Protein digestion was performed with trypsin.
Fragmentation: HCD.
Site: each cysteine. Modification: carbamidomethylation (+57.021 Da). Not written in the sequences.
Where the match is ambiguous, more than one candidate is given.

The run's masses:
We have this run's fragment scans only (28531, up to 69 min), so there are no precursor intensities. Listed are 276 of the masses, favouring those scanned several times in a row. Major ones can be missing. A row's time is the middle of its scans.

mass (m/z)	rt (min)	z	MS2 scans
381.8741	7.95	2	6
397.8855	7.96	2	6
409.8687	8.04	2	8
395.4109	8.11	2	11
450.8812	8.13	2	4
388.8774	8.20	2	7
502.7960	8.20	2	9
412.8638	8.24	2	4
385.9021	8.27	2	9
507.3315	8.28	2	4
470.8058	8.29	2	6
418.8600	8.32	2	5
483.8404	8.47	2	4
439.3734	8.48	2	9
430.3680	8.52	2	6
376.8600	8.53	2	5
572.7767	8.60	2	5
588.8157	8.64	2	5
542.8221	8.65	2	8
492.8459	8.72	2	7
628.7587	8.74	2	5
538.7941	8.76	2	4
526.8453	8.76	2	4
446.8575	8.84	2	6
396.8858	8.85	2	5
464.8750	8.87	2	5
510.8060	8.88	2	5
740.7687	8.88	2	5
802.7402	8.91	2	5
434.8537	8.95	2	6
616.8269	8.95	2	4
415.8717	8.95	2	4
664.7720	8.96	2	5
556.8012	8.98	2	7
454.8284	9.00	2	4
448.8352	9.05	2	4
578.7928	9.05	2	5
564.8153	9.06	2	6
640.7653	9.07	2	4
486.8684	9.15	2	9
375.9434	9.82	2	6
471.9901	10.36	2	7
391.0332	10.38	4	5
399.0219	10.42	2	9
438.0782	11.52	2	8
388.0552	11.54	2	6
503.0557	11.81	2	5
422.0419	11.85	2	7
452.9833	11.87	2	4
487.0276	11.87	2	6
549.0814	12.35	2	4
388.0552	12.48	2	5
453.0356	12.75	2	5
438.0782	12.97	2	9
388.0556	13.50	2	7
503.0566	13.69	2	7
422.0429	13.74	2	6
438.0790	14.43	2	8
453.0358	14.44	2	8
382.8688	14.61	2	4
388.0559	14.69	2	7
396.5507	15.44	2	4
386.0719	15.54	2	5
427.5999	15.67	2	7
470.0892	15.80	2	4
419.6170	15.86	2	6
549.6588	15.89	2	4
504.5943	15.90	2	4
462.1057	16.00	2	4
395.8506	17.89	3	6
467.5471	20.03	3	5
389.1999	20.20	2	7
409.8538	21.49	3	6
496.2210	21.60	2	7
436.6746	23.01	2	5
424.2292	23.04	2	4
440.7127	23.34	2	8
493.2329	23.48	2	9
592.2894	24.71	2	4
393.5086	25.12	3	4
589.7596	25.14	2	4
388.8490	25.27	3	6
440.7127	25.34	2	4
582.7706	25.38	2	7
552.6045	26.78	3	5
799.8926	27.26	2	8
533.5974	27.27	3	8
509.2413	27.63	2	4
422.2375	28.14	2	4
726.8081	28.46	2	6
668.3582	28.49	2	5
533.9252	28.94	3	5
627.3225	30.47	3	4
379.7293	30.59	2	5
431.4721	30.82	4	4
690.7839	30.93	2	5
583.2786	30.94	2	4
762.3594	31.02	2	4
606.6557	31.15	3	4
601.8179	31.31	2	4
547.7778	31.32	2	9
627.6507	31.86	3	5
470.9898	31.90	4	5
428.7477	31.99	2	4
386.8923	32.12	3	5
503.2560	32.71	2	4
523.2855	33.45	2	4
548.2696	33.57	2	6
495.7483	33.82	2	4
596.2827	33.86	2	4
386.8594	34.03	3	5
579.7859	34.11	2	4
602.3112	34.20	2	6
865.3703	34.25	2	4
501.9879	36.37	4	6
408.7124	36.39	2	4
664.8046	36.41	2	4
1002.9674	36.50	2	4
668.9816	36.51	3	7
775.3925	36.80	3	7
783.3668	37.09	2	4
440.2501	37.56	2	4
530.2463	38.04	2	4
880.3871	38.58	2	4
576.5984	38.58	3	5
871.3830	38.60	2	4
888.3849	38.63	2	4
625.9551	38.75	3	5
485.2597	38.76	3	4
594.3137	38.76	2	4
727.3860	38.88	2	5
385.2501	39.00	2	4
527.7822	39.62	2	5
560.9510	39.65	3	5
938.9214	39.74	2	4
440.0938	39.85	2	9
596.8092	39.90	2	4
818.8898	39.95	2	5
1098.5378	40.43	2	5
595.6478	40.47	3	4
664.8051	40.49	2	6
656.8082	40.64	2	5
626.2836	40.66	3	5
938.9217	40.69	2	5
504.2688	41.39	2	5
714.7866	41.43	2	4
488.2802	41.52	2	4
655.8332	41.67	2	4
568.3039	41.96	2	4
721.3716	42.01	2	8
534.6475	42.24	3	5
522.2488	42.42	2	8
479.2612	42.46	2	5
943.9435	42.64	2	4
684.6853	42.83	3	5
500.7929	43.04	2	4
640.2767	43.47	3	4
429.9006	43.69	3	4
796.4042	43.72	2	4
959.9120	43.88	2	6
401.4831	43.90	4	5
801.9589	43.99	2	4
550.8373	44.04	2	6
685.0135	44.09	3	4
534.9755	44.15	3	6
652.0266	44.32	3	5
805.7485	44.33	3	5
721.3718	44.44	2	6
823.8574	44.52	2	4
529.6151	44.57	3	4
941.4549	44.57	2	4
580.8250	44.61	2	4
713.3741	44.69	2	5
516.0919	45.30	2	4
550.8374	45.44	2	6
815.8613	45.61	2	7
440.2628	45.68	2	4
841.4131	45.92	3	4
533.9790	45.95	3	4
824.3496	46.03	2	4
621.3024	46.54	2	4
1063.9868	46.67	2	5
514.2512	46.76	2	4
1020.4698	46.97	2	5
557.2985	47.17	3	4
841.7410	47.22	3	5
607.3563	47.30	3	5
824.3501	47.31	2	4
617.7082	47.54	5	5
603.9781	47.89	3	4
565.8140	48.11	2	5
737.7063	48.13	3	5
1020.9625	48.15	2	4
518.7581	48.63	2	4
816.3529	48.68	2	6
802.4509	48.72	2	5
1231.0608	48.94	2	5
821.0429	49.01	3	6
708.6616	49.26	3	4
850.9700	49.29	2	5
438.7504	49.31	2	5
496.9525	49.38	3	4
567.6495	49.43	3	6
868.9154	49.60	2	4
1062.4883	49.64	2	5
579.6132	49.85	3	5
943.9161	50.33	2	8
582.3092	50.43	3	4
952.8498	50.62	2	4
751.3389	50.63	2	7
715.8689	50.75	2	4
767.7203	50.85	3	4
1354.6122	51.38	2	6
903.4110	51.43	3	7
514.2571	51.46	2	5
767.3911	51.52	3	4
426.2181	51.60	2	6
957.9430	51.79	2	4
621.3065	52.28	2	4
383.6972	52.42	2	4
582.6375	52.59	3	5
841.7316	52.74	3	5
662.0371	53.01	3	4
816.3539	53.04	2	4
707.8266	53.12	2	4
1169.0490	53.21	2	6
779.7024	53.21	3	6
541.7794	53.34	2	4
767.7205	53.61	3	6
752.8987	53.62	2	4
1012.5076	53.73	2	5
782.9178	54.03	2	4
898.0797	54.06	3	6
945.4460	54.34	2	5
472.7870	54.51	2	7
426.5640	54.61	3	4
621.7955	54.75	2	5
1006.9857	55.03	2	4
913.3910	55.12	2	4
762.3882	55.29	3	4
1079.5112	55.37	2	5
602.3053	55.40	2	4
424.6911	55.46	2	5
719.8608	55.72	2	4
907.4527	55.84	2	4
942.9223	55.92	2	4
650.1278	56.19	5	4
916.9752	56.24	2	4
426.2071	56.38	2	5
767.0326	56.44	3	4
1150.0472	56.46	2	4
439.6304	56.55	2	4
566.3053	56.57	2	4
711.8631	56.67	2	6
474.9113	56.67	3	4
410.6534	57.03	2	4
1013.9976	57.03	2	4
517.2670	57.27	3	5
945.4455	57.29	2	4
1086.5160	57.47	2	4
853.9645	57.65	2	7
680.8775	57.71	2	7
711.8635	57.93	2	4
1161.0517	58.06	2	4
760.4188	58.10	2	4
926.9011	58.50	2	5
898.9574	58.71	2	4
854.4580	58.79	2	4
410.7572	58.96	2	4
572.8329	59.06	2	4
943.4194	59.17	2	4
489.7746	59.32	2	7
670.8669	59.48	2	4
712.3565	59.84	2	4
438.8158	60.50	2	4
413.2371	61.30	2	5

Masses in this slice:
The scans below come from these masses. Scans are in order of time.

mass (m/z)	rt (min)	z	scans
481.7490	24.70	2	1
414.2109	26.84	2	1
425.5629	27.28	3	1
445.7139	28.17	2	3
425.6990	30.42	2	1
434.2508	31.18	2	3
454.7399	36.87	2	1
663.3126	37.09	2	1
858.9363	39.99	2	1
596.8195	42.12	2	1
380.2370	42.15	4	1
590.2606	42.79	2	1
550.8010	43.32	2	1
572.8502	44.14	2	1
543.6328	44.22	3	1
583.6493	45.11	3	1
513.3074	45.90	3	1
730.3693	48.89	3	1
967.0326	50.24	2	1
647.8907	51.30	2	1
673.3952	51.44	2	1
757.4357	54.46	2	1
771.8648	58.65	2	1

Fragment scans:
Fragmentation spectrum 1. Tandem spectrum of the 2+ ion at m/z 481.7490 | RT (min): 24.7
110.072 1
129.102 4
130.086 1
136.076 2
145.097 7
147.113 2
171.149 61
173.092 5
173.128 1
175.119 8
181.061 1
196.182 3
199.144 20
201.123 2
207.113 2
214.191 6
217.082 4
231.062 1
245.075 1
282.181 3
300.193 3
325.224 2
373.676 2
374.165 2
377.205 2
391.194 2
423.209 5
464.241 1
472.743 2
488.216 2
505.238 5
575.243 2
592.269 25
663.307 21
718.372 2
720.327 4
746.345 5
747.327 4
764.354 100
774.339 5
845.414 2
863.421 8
Best hit: VVTASNSER
ID confidence: 99%
Identified fragments: 764.354: y7; 171.149: a2; 592.269: y5; 663.307: y6; 199.144: b2; 863.421: y8; 175.119: y1; 145.097: TA-CO internal; 173.092: TA internal; 746.345: y7-H2O; 505.238: y4; 423.209: y8-H2O++; 217.082: SE internal; 747.327: y7-NH3; 300.193: b3; 282.181: b3-H2O; 391.194: y3; 374.165: y3-NH3; 201.123: VT internal; 845.414: y8-H2O; 373.676: y7-H2O++; 575.243: y5-NH3; 472.743: precursor-H2O++; 173.128: VT-CO internal

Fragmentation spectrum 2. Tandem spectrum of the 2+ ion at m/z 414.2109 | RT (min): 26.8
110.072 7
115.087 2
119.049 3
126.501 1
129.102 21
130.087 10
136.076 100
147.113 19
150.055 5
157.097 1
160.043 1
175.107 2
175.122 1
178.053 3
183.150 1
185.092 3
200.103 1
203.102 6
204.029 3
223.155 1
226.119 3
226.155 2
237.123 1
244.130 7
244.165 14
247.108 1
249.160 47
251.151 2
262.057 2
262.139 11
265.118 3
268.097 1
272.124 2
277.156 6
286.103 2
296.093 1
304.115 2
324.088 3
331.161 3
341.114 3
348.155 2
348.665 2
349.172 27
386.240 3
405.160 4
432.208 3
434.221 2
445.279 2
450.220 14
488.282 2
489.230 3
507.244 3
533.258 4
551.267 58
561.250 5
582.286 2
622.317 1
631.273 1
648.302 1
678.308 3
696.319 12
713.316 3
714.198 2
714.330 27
Best hit: LYTTSDK
ID confidence: 99%
Identified fragments: 136.076: imm(Y); 551.267: y5; 249.160: a2; 349.172: y3; 714.330: y6; 129.102: y1-H2O; 147.113: y1; 450.220: y4; 696.319: y6-H2O; 262.139: y2; 130.087: y1-NH3; 244.130: y2-H2O; 277.156: b2; 203.102: TT internal; 533.258: y5-H2O; 405.160: TTSD internal; 185.092: TT-H2O internal; 432.208: y4-H2O; 331.161: y3-H2O; 265.118: YT internal; 175.107: TT-CO internal; 348.665: y6-H2O++; 304.115: TSD internal; 286.103: TSD-H2O internal; 237.123: YT-CO internal; 247.108: YT-H2O internal

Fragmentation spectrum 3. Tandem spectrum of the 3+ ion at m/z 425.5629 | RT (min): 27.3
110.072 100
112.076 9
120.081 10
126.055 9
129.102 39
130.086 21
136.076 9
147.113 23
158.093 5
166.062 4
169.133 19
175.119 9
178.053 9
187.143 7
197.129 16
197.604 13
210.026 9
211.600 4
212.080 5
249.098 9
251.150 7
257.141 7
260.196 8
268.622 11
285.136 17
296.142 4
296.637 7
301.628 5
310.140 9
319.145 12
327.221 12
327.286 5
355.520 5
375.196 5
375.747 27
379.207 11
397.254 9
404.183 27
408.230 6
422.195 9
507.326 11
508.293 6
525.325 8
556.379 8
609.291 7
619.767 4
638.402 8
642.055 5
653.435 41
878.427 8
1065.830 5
Best hit: HFHNTLQHLK
ID confidence: 99%
Identified fragments: 110.072: imm(H); 129.102: y1-H2O; 404.183: b3-H2O; 147.113: y1; 130.086: y1-NH3; 285.136: b2; 319.145: b5++; 268.622: b4++; 379.207: LQH internal; 120.081: imm(F); 422.195: b3; 397.254: y3; 310.140: b5-H2O++; 878.427: b7; 638.402: y5; 260.196: y2; 257.141: a2; 251.150: HL internal; 508.293: y4-NH3; 211.600: b3++

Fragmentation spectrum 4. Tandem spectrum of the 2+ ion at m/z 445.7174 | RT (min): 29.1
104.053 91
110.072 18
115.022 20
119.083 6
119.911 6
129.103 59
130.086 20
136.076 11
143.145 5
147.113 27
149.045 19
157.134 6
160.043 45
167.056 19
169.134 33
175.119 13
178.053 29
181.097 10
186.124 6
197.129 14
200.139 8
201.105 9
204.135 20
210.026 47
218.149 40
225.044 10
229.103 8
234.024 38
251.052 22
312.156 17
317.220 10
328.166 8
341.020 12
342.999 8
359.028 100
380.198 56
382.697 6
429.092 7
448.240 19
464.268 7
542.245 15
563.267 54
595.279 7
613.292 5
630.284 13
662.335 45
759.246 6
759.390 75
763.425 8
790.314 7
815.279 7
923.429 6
Best hit: MPVDTEAK
ID confidence: 99%
Identified fragments: 104.053: imm(M); 759.390: y7; 129.103: y1-H2O; 380.198: y7++; 563.267: y5; 662.335: y6; 218.149: y2; 147.113: y1; 130.086: y1-NH3; 448.240: y4; 312.156: PVD internal; 542.245: PVDTE internal; 201.105: a2; 229.103: b2; 200.139: y2-H2O; 328.166: b3

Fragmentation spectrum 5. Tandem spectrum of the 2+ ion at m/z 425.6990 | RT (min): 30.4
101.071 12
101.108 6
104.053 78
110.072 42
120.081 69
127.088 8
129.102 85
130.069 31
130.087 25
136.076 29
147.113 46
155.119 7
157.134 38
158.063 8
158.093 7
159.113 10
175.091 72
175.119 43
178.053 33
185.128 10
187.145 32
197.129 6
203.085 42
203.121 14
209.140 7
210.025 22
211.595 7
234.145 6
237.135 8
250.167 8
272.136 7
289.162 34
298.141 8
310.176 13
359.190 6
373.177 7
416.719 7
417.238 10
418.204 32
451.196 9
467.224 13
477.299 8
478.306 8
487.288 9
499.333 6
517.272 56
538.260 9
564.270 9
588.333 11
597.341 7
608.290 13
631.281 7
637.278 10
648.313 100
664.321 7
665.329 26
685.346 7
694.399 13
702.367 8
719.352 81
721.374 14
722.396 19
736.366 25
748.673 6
Best hit: MAMVENR
ID confidence: 95%
Identified fragments: 648.313: y5; 719.352: y6; 104.053: imm(M); 175.091: a2; 517.272: y4; 175.119: y1; 203.085: b2; 289.162: y2; 418.204: y3; 272.136: y2-NH3; 631.281: y5-NH3; 158.093: y1-NH3

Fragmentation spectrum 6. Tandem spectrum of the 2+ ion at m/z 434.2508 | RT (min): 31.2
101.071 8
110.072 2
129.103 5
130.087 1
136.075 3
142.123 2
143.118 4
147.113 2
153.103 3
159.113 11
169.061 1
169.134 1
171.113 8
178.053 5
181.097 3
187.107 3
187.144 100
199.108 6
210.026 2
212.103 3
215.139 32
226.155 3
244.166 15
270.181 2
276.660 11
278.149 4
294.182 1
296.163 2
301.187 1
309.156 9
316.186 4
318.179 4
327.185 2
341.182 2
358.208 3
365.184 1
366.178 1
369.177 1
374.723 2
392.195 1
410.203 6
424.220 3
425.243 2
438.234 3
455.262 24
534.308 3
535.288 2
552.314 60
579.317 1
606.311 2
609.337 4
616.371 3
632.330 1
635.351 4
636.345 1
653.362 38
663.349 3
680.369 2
Best hit: TLTPPNPK
ID confidence: 99%
Identified fragments: 187.144: a2; 552.314: y5; 653.362: y6; 215.139: b2; 455.262: y4; 244.166: y2; 276.660: y5++; 309.156: PPN internal; 171.113: TP-CO internal; 410.203: TPPN internal; 199.108: TP internal; 129.103: y1-H2O; 635.351: y6-H2O; 316.186: b3; 318.179: y6-H2O++; 278.149: TPP-H2O internal; 358.208: y3; 181.097: TP-H2O internal; 212.103: PN internal; 226.155: y2-H2O; 438.234: y4-NH3; 147.113: y1; 374.723: y7-H2O++; 535.288: y5-NH3; 341.182: y3-NH3; 425.243: precursor-H2O++; 296.163: TPP internal; 327.185: y6++; 130.087: y1-NH3

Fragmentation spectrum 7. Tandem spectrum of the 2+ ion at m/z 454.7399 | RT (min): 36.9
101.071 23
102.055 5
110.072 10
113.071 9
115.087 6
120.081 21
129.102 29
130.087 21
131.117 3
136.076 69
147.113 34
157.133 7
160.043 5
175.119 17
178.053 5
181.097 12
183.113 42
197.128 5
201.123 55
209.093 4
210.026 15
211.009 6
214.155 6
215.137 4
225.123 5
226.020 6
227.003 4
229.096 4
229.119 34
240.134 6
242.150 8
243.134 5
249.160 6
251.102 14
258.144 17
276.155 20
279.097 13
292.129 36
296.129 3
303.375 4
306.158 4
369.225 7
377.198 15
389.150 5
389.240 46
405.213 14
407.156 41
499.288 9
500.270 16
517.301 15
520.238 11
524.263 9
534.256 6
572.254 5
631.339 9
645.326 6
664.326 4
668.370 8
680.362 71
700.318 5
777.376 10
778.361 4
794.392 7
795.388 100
Best hit: LDYQLEK
ID confidence: 99%
Identified fragments: 795.388: y6; 680.362: y5; 136.076: imm(Y); 201.123: a2; 389.240: y3; 407.156: DYQ internal; 292.129: YQ internal; 229.119: b2; 147.113: y1; 129.102: y1-H2O; 101.071: imm(Q); 130.087: y1-NH3; 276.155: y2; 258.144: y2-H2O; 500.270: y4-NH3; 517.301: y4; 405.213: YQL internal; 251.102: DY-CO internal; 279.097: DY internal; 520.238: b4; 777.376: y6-H2O; 499.288: y4-H2O; 242.150: QL internal; 214.155: QL-CO internal; 534.256: YQLE internal; 243.134: LE internal; 102.055: imm(E); 225.123: LE-H2O internal; 778.361: y6-NH3; 215.137: LE-CO internal

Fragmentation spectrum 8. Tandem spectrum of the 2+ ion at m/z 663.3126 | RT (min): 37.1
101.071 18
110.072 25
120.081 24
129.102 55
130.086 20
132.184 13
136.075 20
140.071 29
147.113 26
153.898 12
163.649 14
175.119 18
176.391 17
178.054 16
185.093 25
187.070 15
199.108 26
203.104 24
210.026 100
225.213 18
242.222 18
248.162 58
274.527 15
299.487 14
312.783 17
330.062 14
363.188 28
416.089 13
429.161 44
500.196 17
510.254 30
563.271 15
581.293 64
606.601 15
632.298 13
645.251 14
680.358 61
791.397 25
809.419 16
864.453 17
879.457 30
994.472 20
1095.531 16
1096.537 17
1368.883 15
Best hit: ETTDAQVAFDTK
ID confidence: 99%
Identified fragments: 581.293: y5; 680.358: y6; 248.162: y2; 129.102: y1-H2O; 429.161: b4-H2O; 510.254: y4; 879.457: y8; 363.188: y3; 147.113: y1; 791.397: y7-NH3; 120.081: imm(F); 203.104: a2; 994.472: y9; 130.086: y1-NH3; 101.071: imm(Q); 1096.537: y10 isotope; 500.196: b5-H2O; 1095.531: y10; 187.070: DA internal

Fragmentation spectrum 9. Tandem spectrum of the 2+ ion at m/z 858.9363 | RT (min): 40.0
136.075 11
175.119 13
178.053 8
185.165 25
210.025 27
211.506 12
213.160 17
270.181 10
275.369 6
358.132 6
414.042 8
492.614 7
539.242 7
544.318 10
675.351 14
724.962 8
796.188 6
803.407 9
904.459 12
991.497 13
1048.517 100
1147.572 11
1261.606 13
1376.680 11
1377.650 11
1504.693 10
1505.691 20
Best hit: IVGADNVGSTQMQQIR
ID confidence: 99%
Identified fragments: 1048.517: y9; 185.165: a2; 213.160: b2; 675.351: y5; 175.119: y1; 991.497: y8; 904.459: y7; 1147.572: y10; 1376.680: y12; 270.181: b3; 1504.693: y14; 544.318: y4; 803.407: y6; 358.132: GADN internal

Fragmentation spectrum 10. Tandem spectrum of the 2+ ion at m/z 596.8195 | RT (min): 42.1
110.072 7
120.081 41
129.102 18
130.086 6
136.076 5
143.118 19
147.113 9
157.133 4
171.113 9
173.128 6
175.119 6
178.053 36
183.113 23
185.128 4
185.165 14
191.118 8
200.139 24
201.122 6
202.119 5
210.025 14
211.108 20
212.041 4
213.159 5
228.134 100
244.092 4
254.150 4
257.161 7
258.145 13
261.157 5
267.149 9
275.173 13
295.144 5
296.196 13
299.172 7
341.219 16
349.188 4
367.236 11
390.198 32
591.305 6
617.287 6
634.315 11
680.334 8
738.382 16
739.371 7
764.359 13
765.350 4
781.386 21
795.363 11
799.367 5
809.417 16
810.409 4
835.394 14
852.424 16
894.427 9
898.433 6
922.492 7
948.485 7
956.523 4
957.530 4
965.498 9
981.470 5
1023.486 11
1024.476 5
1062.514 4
Best hit: LNLAFSR[+0.9840]DQK
ID confidence: 90%
Identified fragments: 228.134: b2; 120.081: imm(F); 390.198: y3; 200.139: a2; 781.386: y6; 211.108: b2-NH3; 129.102: y1-H2O; 341.219: b3; 852.424: y7; 835.394: y7-NH3; 275.173: y2; 258.145: y2-NH3; 764.359: y6-NH3; 634.315: y5; 965.498: y8; 147.113: y1; 299.172: NLA internal; 257.161: y2-H2O; 948.485: y8-NH3; 617.287: y5-NH3; 130.086: y1-NH3; 157.133: LA-CO internal; 244.092: DQ internal; 185.128: LA internal; 1062.514: y9-NH3

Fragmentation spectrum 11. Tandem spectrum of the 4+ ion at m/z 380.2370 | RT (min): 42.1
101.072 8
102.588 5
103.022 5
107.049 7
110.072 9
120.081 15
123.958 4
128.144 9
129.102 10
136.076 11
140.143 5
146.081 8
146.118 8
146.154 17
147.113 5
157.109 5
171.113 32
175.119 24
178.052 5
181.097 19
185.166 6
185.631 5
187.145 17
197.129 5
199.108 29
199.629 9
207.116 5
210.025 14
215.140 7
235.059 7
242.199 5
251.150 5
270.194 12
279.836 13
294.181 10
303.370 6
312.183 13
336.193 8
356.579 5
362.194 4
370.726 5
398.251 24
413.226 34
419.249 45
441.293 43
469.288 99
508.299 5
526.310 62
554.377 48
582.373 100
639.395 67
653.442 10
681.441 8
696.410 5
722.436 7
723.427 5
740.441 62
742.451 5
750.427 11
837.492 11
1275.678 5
Best hit: RIQALVPTILTHR
ID confidence: 99%
Identified fragments: 582.373: b5; 469.288: b4; 639.395: y5; 526.310: y4; 740.441: y6; 554.377: a5; 419.249: y7++; 441.293: a4; 413.226: y3; 171.113: PT-CO internal; 199.108: PT internal; 398.251: b3; 175.119: y1; 181.097: PT-H2O internal; 187.145: TI-CO internal; 279.836: y7+++; 270.194: b2; 837.492: y7; 653.442: a6; 110.072: imm(H); 199.629: b3++; 101.072: imm(Q); 681.441: b6; 722.436: y6-H2O; 215.140: TI internal; 242.199: a2; 197.129: VP internal; 207.116: y3++; 157.109: y1-H2O; 370.726: y6++; 508.299: y4-H2O

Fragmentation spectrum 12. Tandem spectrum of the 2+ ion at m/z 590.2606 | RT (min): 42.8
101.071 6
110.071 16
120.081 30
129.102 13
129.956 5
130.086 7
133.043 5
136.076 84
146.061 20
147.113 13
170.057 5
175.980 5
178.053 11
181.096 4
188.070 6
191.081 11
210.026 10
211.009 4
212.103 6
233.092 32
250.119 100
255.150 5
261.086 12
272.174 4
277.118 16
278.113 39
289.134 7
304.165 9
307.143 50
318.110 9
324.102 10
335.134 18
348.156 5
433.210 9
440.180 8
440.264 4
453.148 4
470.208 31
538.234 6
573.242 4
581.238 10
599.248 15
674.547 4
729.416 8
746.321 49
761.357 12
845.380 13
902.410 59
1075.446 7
Best hit: NYGVFEYCK
ID confidence: 99%
Identified fragments: 250.119: a2; 136.076: imm(Y); 902.410: y7; 307.143: y2; 746.321: y5; 278.113: b2; 470.208: y3; 120.081: imm(F); 335.134: b3; 277.118: FE internal; 599.248: y4; 845.380: y6; 129.102: y1-H2O; 147.113: y1; 261.086: b2-NH3; 324.102: YC internal; 581.238: y4-H2O; 304.165: GVF internal; 318.110: b3-NH3; 433.210: GVFE internal; 440.180: FEY internal; 130.086: y1-NH3; 289.134: y2-H2O; 133.043: imm(C(cam))

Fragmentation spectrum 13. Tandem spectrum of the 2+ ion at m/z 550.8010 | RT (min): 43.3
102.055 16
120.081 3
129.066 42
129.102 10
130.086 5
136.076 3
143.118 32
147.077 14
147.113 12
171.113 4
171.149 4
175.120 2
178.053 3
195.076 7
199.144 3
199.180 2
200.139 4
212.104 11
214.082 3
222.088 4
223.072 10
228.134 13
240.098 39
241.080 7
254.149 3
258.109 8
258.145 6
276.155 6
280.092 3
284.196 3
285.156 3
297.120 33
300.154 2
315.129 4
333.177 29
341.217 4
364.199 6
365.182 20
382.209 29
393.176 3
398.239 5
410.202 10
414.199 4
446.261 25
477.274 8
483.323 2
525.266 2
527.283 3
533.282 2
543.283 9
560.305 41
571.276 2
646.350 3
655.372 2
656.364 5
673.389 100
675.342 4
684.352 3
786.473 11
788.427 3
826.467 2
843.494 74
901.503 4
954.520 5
Best hit: EQGILNLGEK
ID confidence: 99%
Identified fragments: 673.389: y6; 843.494: y8; 560.305: y5; 240.098: b2-H2O; 297.120: b3-H2O; 143.118: GI-CO internal; 333.177: y3; 446.261: y4; 102.055: a1; 228.134: LN internal; 147.113: y1; 786.473: y7; 129.102: y1-H2O; 410.202: b4-H2O; 543.283: y5-NH3; 258.109: b2; 477.274: y9-H2O++; 241.080: b2-NH3; 276.155: y2; 258.145: y2-H2O; 656.364: y6-NH3; 130.086: y1-NH3; 954.520: y9-NH3; 398.239: GILN internal; 315.129: b3; 414.199: NLGE internal; 200.139: LN-CO internal; 341.217: ILN internal; 171.113: GI internal; 285.156: NLG internal; 284.196: GIL internal; 300.154: LGE internal; 826.467: y8-NH3; 655.372: y6-H2O

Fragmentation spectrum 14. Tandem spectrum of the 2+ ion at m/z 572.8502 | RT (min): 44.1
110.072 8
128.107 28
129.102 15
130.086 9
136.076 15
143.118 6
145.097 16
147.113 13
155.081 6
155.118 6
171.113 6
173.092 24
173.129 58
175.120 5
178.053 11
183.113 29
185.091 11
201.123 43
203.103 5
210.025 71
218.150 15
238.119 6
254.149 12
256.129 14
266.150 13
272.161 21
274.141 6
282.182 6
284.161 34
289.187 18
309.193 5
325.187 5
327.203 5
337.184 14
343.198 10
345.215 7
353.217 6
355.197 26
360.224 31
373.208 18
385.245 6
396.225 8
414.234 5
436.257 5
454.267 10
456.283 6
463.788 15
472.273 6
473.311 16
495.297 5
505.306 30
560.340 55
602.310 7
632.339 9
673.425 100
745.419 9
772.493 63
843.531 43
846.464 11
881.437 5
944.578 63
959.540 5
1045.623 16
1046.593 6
Best hit: VTTAVLSIAAAK
ID confidence: 99%
Identified fragments: 673.425: y7; 944.578: y10; 772.493: y8; 173.129: a2; 560.340: y6; 843.531: y9; 201.123: b2; 284.161: b3-H2O; 360.224: y4; 183.113: b2-H2O; 355.197: b4-H2O; 173.092: TA internal; 272.161: y3-NH3; 373.208: b4; 289.187: y3; 473.311: y5; 1045.623: y11; 145.097: TA-CO internal; 218.150: y2; 463.788: y10-H2O++; 129.102: y1-H2O; 256.129: TTA-H2O internal; 147.113: y1; 185.091: TT-H2O internal; 343.198: y4-NH3; 454.267: b5-H2O; 130.086: y1-NH3; 345.215: a4; 143.118: AV-CO internal; 171.113: AV internal; 385.245: TAVL internal; 456.283: y5-NH3; 472.273: b5; 274.141: TTA internal; 155.081: TA-H2O internal; 327.203: IAAA internal; 203.103: TT internal

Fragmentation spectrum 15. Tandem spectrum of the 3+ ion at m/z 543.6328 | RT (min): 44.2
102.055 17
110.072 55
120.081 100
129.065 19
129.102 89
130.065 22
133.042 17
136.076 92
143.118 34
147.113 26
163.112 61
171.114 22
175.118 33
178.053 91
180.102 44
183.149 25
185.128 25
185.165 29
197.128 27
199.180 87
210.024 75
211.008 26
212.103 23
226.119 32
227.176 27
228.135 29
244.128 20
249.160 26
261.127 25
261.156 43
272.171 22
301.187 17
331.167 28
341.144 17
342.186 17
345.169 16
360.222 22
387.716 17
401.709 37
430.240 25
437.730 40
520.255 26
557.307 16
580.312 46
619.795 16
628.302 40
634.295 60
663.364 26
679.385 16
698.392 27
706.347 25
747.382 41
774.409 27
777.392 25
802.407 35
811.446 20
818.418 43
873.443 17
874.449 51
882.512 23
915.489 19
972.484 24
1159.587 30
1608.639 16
Best hit: LIDKPMLALNCVGGK
ID confidence: 99%
Identified fragments: 129.102: y1-H2O; 199.180: a2; 634.295: y6; 818.418: y8; 261.156: y3; 747.382: y7; 1159.587: y11; 698.392: b6; 227.176: b2; 147.113: y1; 520.255: y5; 882.512: b8; 360.222: y4; 244.128: y3-NH3; 133.042: imm(C(cam)); 342.186: PML internal

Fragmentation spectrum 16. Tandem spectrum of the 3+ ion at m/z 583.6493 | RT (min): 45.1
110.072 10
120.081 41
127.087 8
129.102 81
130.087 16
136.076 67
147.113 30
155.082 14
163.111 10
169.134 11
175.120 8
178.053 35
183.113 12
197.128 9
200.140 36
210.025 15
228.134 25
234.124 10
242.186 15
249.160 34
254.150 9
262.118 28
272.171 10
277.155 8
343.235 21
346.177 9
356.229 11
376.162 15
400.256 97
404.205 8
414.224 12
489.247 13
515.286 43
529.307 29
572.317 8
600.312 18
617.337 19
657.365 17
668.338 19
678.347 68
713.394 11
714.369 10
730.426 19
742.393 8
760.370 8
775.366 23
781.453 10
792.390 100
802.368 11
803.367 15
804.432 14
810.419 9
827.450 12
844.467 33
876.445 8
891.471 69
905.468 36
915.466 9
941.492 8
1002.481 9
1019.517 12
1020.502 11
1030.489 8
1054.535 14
Best hit: LKNFNLNINYDGPVK
ID confidence: 99%
Identified fragments: 792.390: y7; 400.256: y4; 129.102: y1-H2O; 678.347: y6; 136.076: imm(Y); 515.286: y5; 120.081: imm(F); 905.468: y8; 200.140: NL-CO internal; 844.467: b7; 147.113: y1; 262.118: NF internal; 228.134: NL internal; 775.366: y7-NH3; 343.235: y3; 617.337: b5; 730.426: b6; 600.312: b5-NH3; 130.087: y1-NH3; 242.186: b2; 376.162: NFN internal; 155.082: GP internal; 489.247: NFNL internal; 414.224: b7-NH3++; 1019.517: y9; 827.450: b7-NH3; 356.229: b3; 169.134: PV-CO internal; 713.394: b6-NH3; 234.124: NF-CO internal; 197.128: PV internal; 1002.481: y9-NH3; 254.150: GPV internal; 127.087: GP-CO internal

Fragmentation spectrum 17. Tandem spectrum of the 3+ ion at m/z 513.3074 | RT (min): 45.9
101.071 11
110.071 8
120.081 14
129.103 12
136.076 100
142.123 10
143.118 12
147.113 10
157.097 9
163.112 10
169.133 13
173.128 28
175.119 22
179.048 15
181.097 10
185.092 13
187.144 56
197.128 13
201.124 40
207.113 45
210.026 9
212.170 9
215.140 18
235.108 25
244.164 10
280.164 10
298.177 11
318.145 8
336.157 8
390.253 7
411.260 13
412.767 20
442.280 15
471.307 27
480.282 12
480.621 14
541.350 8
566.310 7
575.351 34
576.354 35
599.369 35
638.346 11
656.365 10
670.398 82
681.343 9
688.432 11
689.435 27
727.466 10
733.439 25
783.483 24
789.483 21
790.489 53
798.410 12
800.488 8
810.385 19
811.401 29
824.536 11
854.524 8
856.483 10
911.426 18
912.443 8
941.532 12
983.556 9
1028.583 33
Best hit: VPSLISSAIAQARPK
ID confidence: 99%
Identified fragments: 670.398: y6; 599.369: y5; 1028.583: y10; 471.307: y4; 783.483: y7; 480.621: y14+++ isotope; 197.128: b2; 169.133: a2; 411.260: PSLI internal; 129.103: y1-H2O; 480.282: y14+++; 101.071: imm(Q); 298.177: PSL internal; 147.113: y1; 280.164: PSL-H2O internal; 244.164: y2; 854.524: y8

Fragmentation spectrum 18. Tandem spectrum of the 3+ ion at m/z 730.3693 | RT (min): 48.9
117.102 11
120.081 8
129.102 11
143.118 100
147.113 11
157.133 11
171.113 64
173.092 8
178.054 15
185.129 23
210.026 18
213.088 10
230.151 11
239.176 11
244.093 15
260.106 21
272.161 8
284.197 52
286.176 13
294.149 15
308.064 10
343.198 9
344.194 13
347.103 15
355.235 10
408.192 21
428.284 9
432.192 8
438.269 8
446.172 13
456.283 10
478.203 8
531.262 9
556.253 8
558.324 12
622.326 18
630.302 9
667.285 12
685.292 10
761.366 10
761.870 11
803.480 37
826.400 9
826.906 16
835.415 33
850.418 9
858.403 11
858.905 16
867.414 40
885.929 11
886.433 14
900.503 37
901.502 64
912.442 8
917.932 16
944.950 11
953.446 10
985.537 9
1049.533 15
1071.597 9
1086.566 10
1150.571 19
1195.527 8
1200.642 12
Best hit: GILATPDFSHTGELQTLNM[+15.9949]K
ID confidence: 99%
Identified fragments: 143.118: a2; 171.113: b2; 284.197: b3; 867.414: y15++; 835.415: y15-CH4SO++; 185.129: LA internal; 408.192: y3; 1150.571: y10; 622.326: y5; 826.906: b16-NH3++ isotope; 858.905: y15-NH3++; 917.932: y16++; 294.149: y2; 1049.533: y9; 344.194: y3-CH4SO; 286.176: LAT internal; 558.324: y5-CH4SO; 129.102: y1-H2O; 157.133: LA-CO internal; 858.403: y15-H2O++; 147.113: y1; 944.950: y17-NH3++; 761.870: y13++ isotope; 230.151: y2-CH4SO; 953.446: y17++; 685.292: PDFSHT internal; 456.283: b5; 213.088: PD internal; 355.235: b4; 761.366: y13++; 985.537: y9-CH4SO; 826.400: b16-NH3++; 343.198: LQT internal; 428.284: a5; 120.081: imm(F); 173.092: AT internal; 438.269: b5-H2O

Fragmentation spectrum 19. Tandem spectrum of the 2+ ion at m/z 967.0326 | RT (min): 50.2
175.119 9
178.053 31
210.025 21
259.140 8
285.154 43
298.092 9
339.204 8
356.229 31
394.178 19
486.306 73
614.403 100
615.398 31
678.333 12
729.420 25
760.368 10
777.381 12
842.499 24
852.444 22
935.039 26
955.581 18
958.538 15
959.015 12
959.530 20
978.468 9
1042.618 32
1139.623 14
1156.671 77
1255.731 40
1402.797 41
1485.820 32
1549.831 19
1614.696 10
Best hit: LGNVM[+15.9949]FVNSLIDKPITR
ID confidence: 99%
Identified fragments: 614.403: y5; 1156.671: y10; 486.306: y4; 285.154: b3; 1402.797: y12; 1255.731: y11; 1042.618: y9; 729.420: y6; 842.499: y7; 394.178: VM[+15.9949]F internal; 1549.831: y13; 955.581: y8; 958.538: precursor-NH3++; 1139.623: y10-NH3; 777.381: b7; 678.333: b6; 760.368: b7-NH3; 175.119: y1; 978.468: b9; 259.140: y2-NH3

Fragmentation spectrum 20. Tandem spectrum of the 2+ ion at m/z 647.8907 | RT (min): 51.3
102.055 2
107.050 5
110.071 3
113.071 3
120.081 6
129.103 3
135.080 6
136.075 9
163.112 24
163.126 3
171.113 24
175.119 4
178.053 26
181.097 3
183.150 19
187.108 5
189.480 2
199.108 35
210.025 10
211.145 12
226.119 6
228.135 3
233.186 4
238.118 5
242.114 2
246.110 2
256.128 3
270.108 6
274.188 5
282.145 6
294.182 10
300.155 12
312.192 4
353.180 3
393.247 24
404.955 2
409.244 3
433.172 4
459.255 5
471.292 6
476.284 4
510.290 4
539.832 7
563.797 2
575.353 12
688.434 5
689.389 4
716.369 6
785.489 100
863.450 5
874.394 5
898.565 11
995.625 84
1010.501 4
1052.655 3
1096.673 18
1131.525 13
Best hit: TPTPLPIVSITR
ID confidence: 99%
Identified fragments: 785.489: y7; 995.625: y9; 199.108: b2; 171.113: a2; 393.247: y7++; 183.150: PL-CO internal; 1096.673: y10; 300.155: b3; 575.353: y5; 211.145: PL internal; 898.565: y8; 294.182: TPL-H2O internal; 539.832: y10-H2O++; 282.145: b3-H2O; 688.434: y6; 187.108: VS internal; 459.255: y4-NH3; 476.284: y4; 175.119: y1; 312.192: TPL internal; 510.290: b5; 181.097: b2-H2O; 409.244: PTPL internal

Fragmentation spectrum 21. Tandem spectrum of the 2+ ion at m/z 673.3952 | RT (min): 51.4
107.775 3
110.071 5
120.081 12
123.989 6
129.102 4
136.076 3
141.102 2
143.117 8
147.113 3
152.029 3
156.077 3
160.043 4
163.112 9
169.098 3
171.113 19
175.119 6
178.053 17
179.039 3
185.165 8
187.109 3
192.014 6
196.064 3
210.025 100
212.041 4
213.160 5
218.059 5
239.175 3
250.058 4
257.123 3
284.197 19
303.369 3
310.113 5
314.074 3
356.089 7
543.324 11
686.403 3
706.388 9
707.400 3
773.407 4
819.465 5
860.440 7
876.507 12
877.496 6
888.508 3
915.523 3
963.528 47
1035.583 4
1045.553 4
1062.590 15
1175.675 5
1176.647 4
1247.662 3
Best hit: AVLVSGLYPSIAR
ID confidence: 99%
Identified fragments: 963.528: y9; 171.113: b2; 284.197: b3; 1062.590: y10; 876.507: y8; 543.324: y5; 706.388: y6; 143.117: a2; 175.119: y1; 819.465: y7; 1175.675: y11; 1045.553: y10-NH3; 136.076: imm(Y)

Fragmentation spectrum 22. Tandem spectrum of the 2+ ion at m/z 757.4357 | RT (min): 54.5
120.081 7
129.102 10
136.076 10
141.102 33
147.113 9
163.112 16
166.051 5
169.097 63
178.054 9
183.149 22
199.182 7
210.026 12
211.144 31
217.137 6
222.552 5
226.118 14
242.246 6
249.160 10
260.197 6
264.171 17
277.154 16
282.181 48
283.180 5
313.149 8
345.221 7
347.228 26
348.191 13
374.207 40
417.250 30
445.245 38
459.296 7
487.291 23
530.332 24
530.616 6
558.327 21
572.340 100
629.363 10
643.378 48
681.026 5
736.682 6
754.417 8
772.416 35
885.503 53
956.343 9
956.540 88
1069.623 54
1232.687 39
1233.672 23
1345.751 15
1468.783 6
Best hit: APLYLALEAPQSLK
ID confidence: 99%
Identified fragments: 572.340: y5; 956.540: y9; 169.097: b2; 1069.623: y10; 885.503: y8; 643.378: y6; 282.181: b3; 374.207: PLY internal; 1232.687: y11; 445.245: b4; 772.416: y7; 141.102: a2; 211.144: PL internal; 417.250: a4; 347.228: y3; 530.332: a5; 487.291: PLYL internal; 183.149: PL-CO internal; 558.327: b5; 264.171: b3-H2O; 277.154: LY internal; 226.118: PQ internal; 348.191: YLA internal; 136.076: imm(Y); 249.160: LY-CO internal; 629.363: b6; 129.102: y1-H2O; 147.113: y1; 313.149: PQS internal; 260.197: y2

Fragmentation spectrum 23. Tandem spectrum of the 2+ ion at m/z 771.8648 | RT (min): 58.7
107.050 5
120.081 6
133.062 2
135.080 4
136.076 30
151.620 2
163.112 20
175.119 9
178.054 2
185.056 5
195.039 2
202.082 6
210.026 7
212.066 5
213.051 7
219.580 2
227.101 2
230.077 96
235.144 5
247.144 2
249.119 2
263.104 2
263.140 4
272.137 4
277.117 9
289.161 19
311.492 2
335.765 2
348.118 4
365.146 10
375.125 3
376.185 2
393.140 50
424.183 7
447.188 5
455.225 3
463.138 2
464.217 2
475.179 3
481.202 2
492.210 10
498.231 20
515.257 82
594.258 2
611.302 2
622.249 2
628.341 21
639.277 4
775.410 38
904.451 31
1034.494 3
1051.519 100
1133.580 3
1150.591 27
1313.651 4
Best hit: DNYVFEFIPENR
ID confidence: 99%
Identified fragments: 1051.519: y8; 230.077: b2; 515.257: y4; 393.140: b3; 775.410: y6; 904.451: y7; 136.076: imm(Y); 1150.591: y9; 628.341: y5; 498.231: y4-NH3; 289.161: y2; 492.210: b4; 365.146: a3; 175.119: y1; 277.117: FE internal; 213.051: b2-NH3; 424.183: FEF internal; 120.081: imm(F); 202.082: a2; 235.144: YV-CO internal; 212.066: b2-H2O; 263.140: YV internal; 639.277: b5; 1313.651: y10; 272.137: y2-NH3; 475.179: b4-NH3; 1034.494: y8-NH3; 375.125: b3-H2O; 622.249: b5-NH3; 247.144: VF internal; 464.217: a4; 376.185: VFE internal; 227.101: PE internal

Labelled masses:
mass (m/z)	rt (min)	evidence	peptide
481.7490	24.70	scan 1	VVTASNSER
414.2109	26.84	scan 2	LYTTSDK
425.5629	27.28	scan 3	HFHNTLQHLK
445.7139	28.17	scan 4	MPVDTEAK
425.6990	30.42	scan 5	MAMVENR
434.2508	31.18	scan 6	TLTPPNPK
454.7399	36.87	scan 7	LDYQLEK
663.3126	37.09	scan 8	ETTDAQVAFDTK
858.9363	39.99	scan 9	IVGADNVGSTQMQQIR
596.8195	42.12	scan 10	LNLAFSR[+0.9840]DQK
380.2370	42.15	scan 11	RIQALVPTILTHR
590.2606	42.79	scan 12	NYGVFEYCK
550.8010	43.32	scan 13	EQGILNLGEK
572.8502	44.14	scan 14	VTTAVLSIAAAK
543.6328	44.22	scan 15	LIDKPMLALNCVGGK
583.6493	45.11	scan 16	LKNFNLNINYDGPVK
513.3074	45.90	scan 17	VPSLISSAIAQARPK
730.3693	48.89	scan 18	GILATPDFSHTGELQTLNM[+15.9949]K
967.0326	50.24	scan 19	LGNVM[+15.9949]FVNSLIDKPITR
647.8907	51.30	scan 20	TPTPLPIVSITR
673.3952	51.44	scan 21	AVLVSGLYPSIAR
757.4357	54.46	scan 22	APLYLALEAPQSLK
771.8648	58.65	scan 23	DNYVFEFIPENR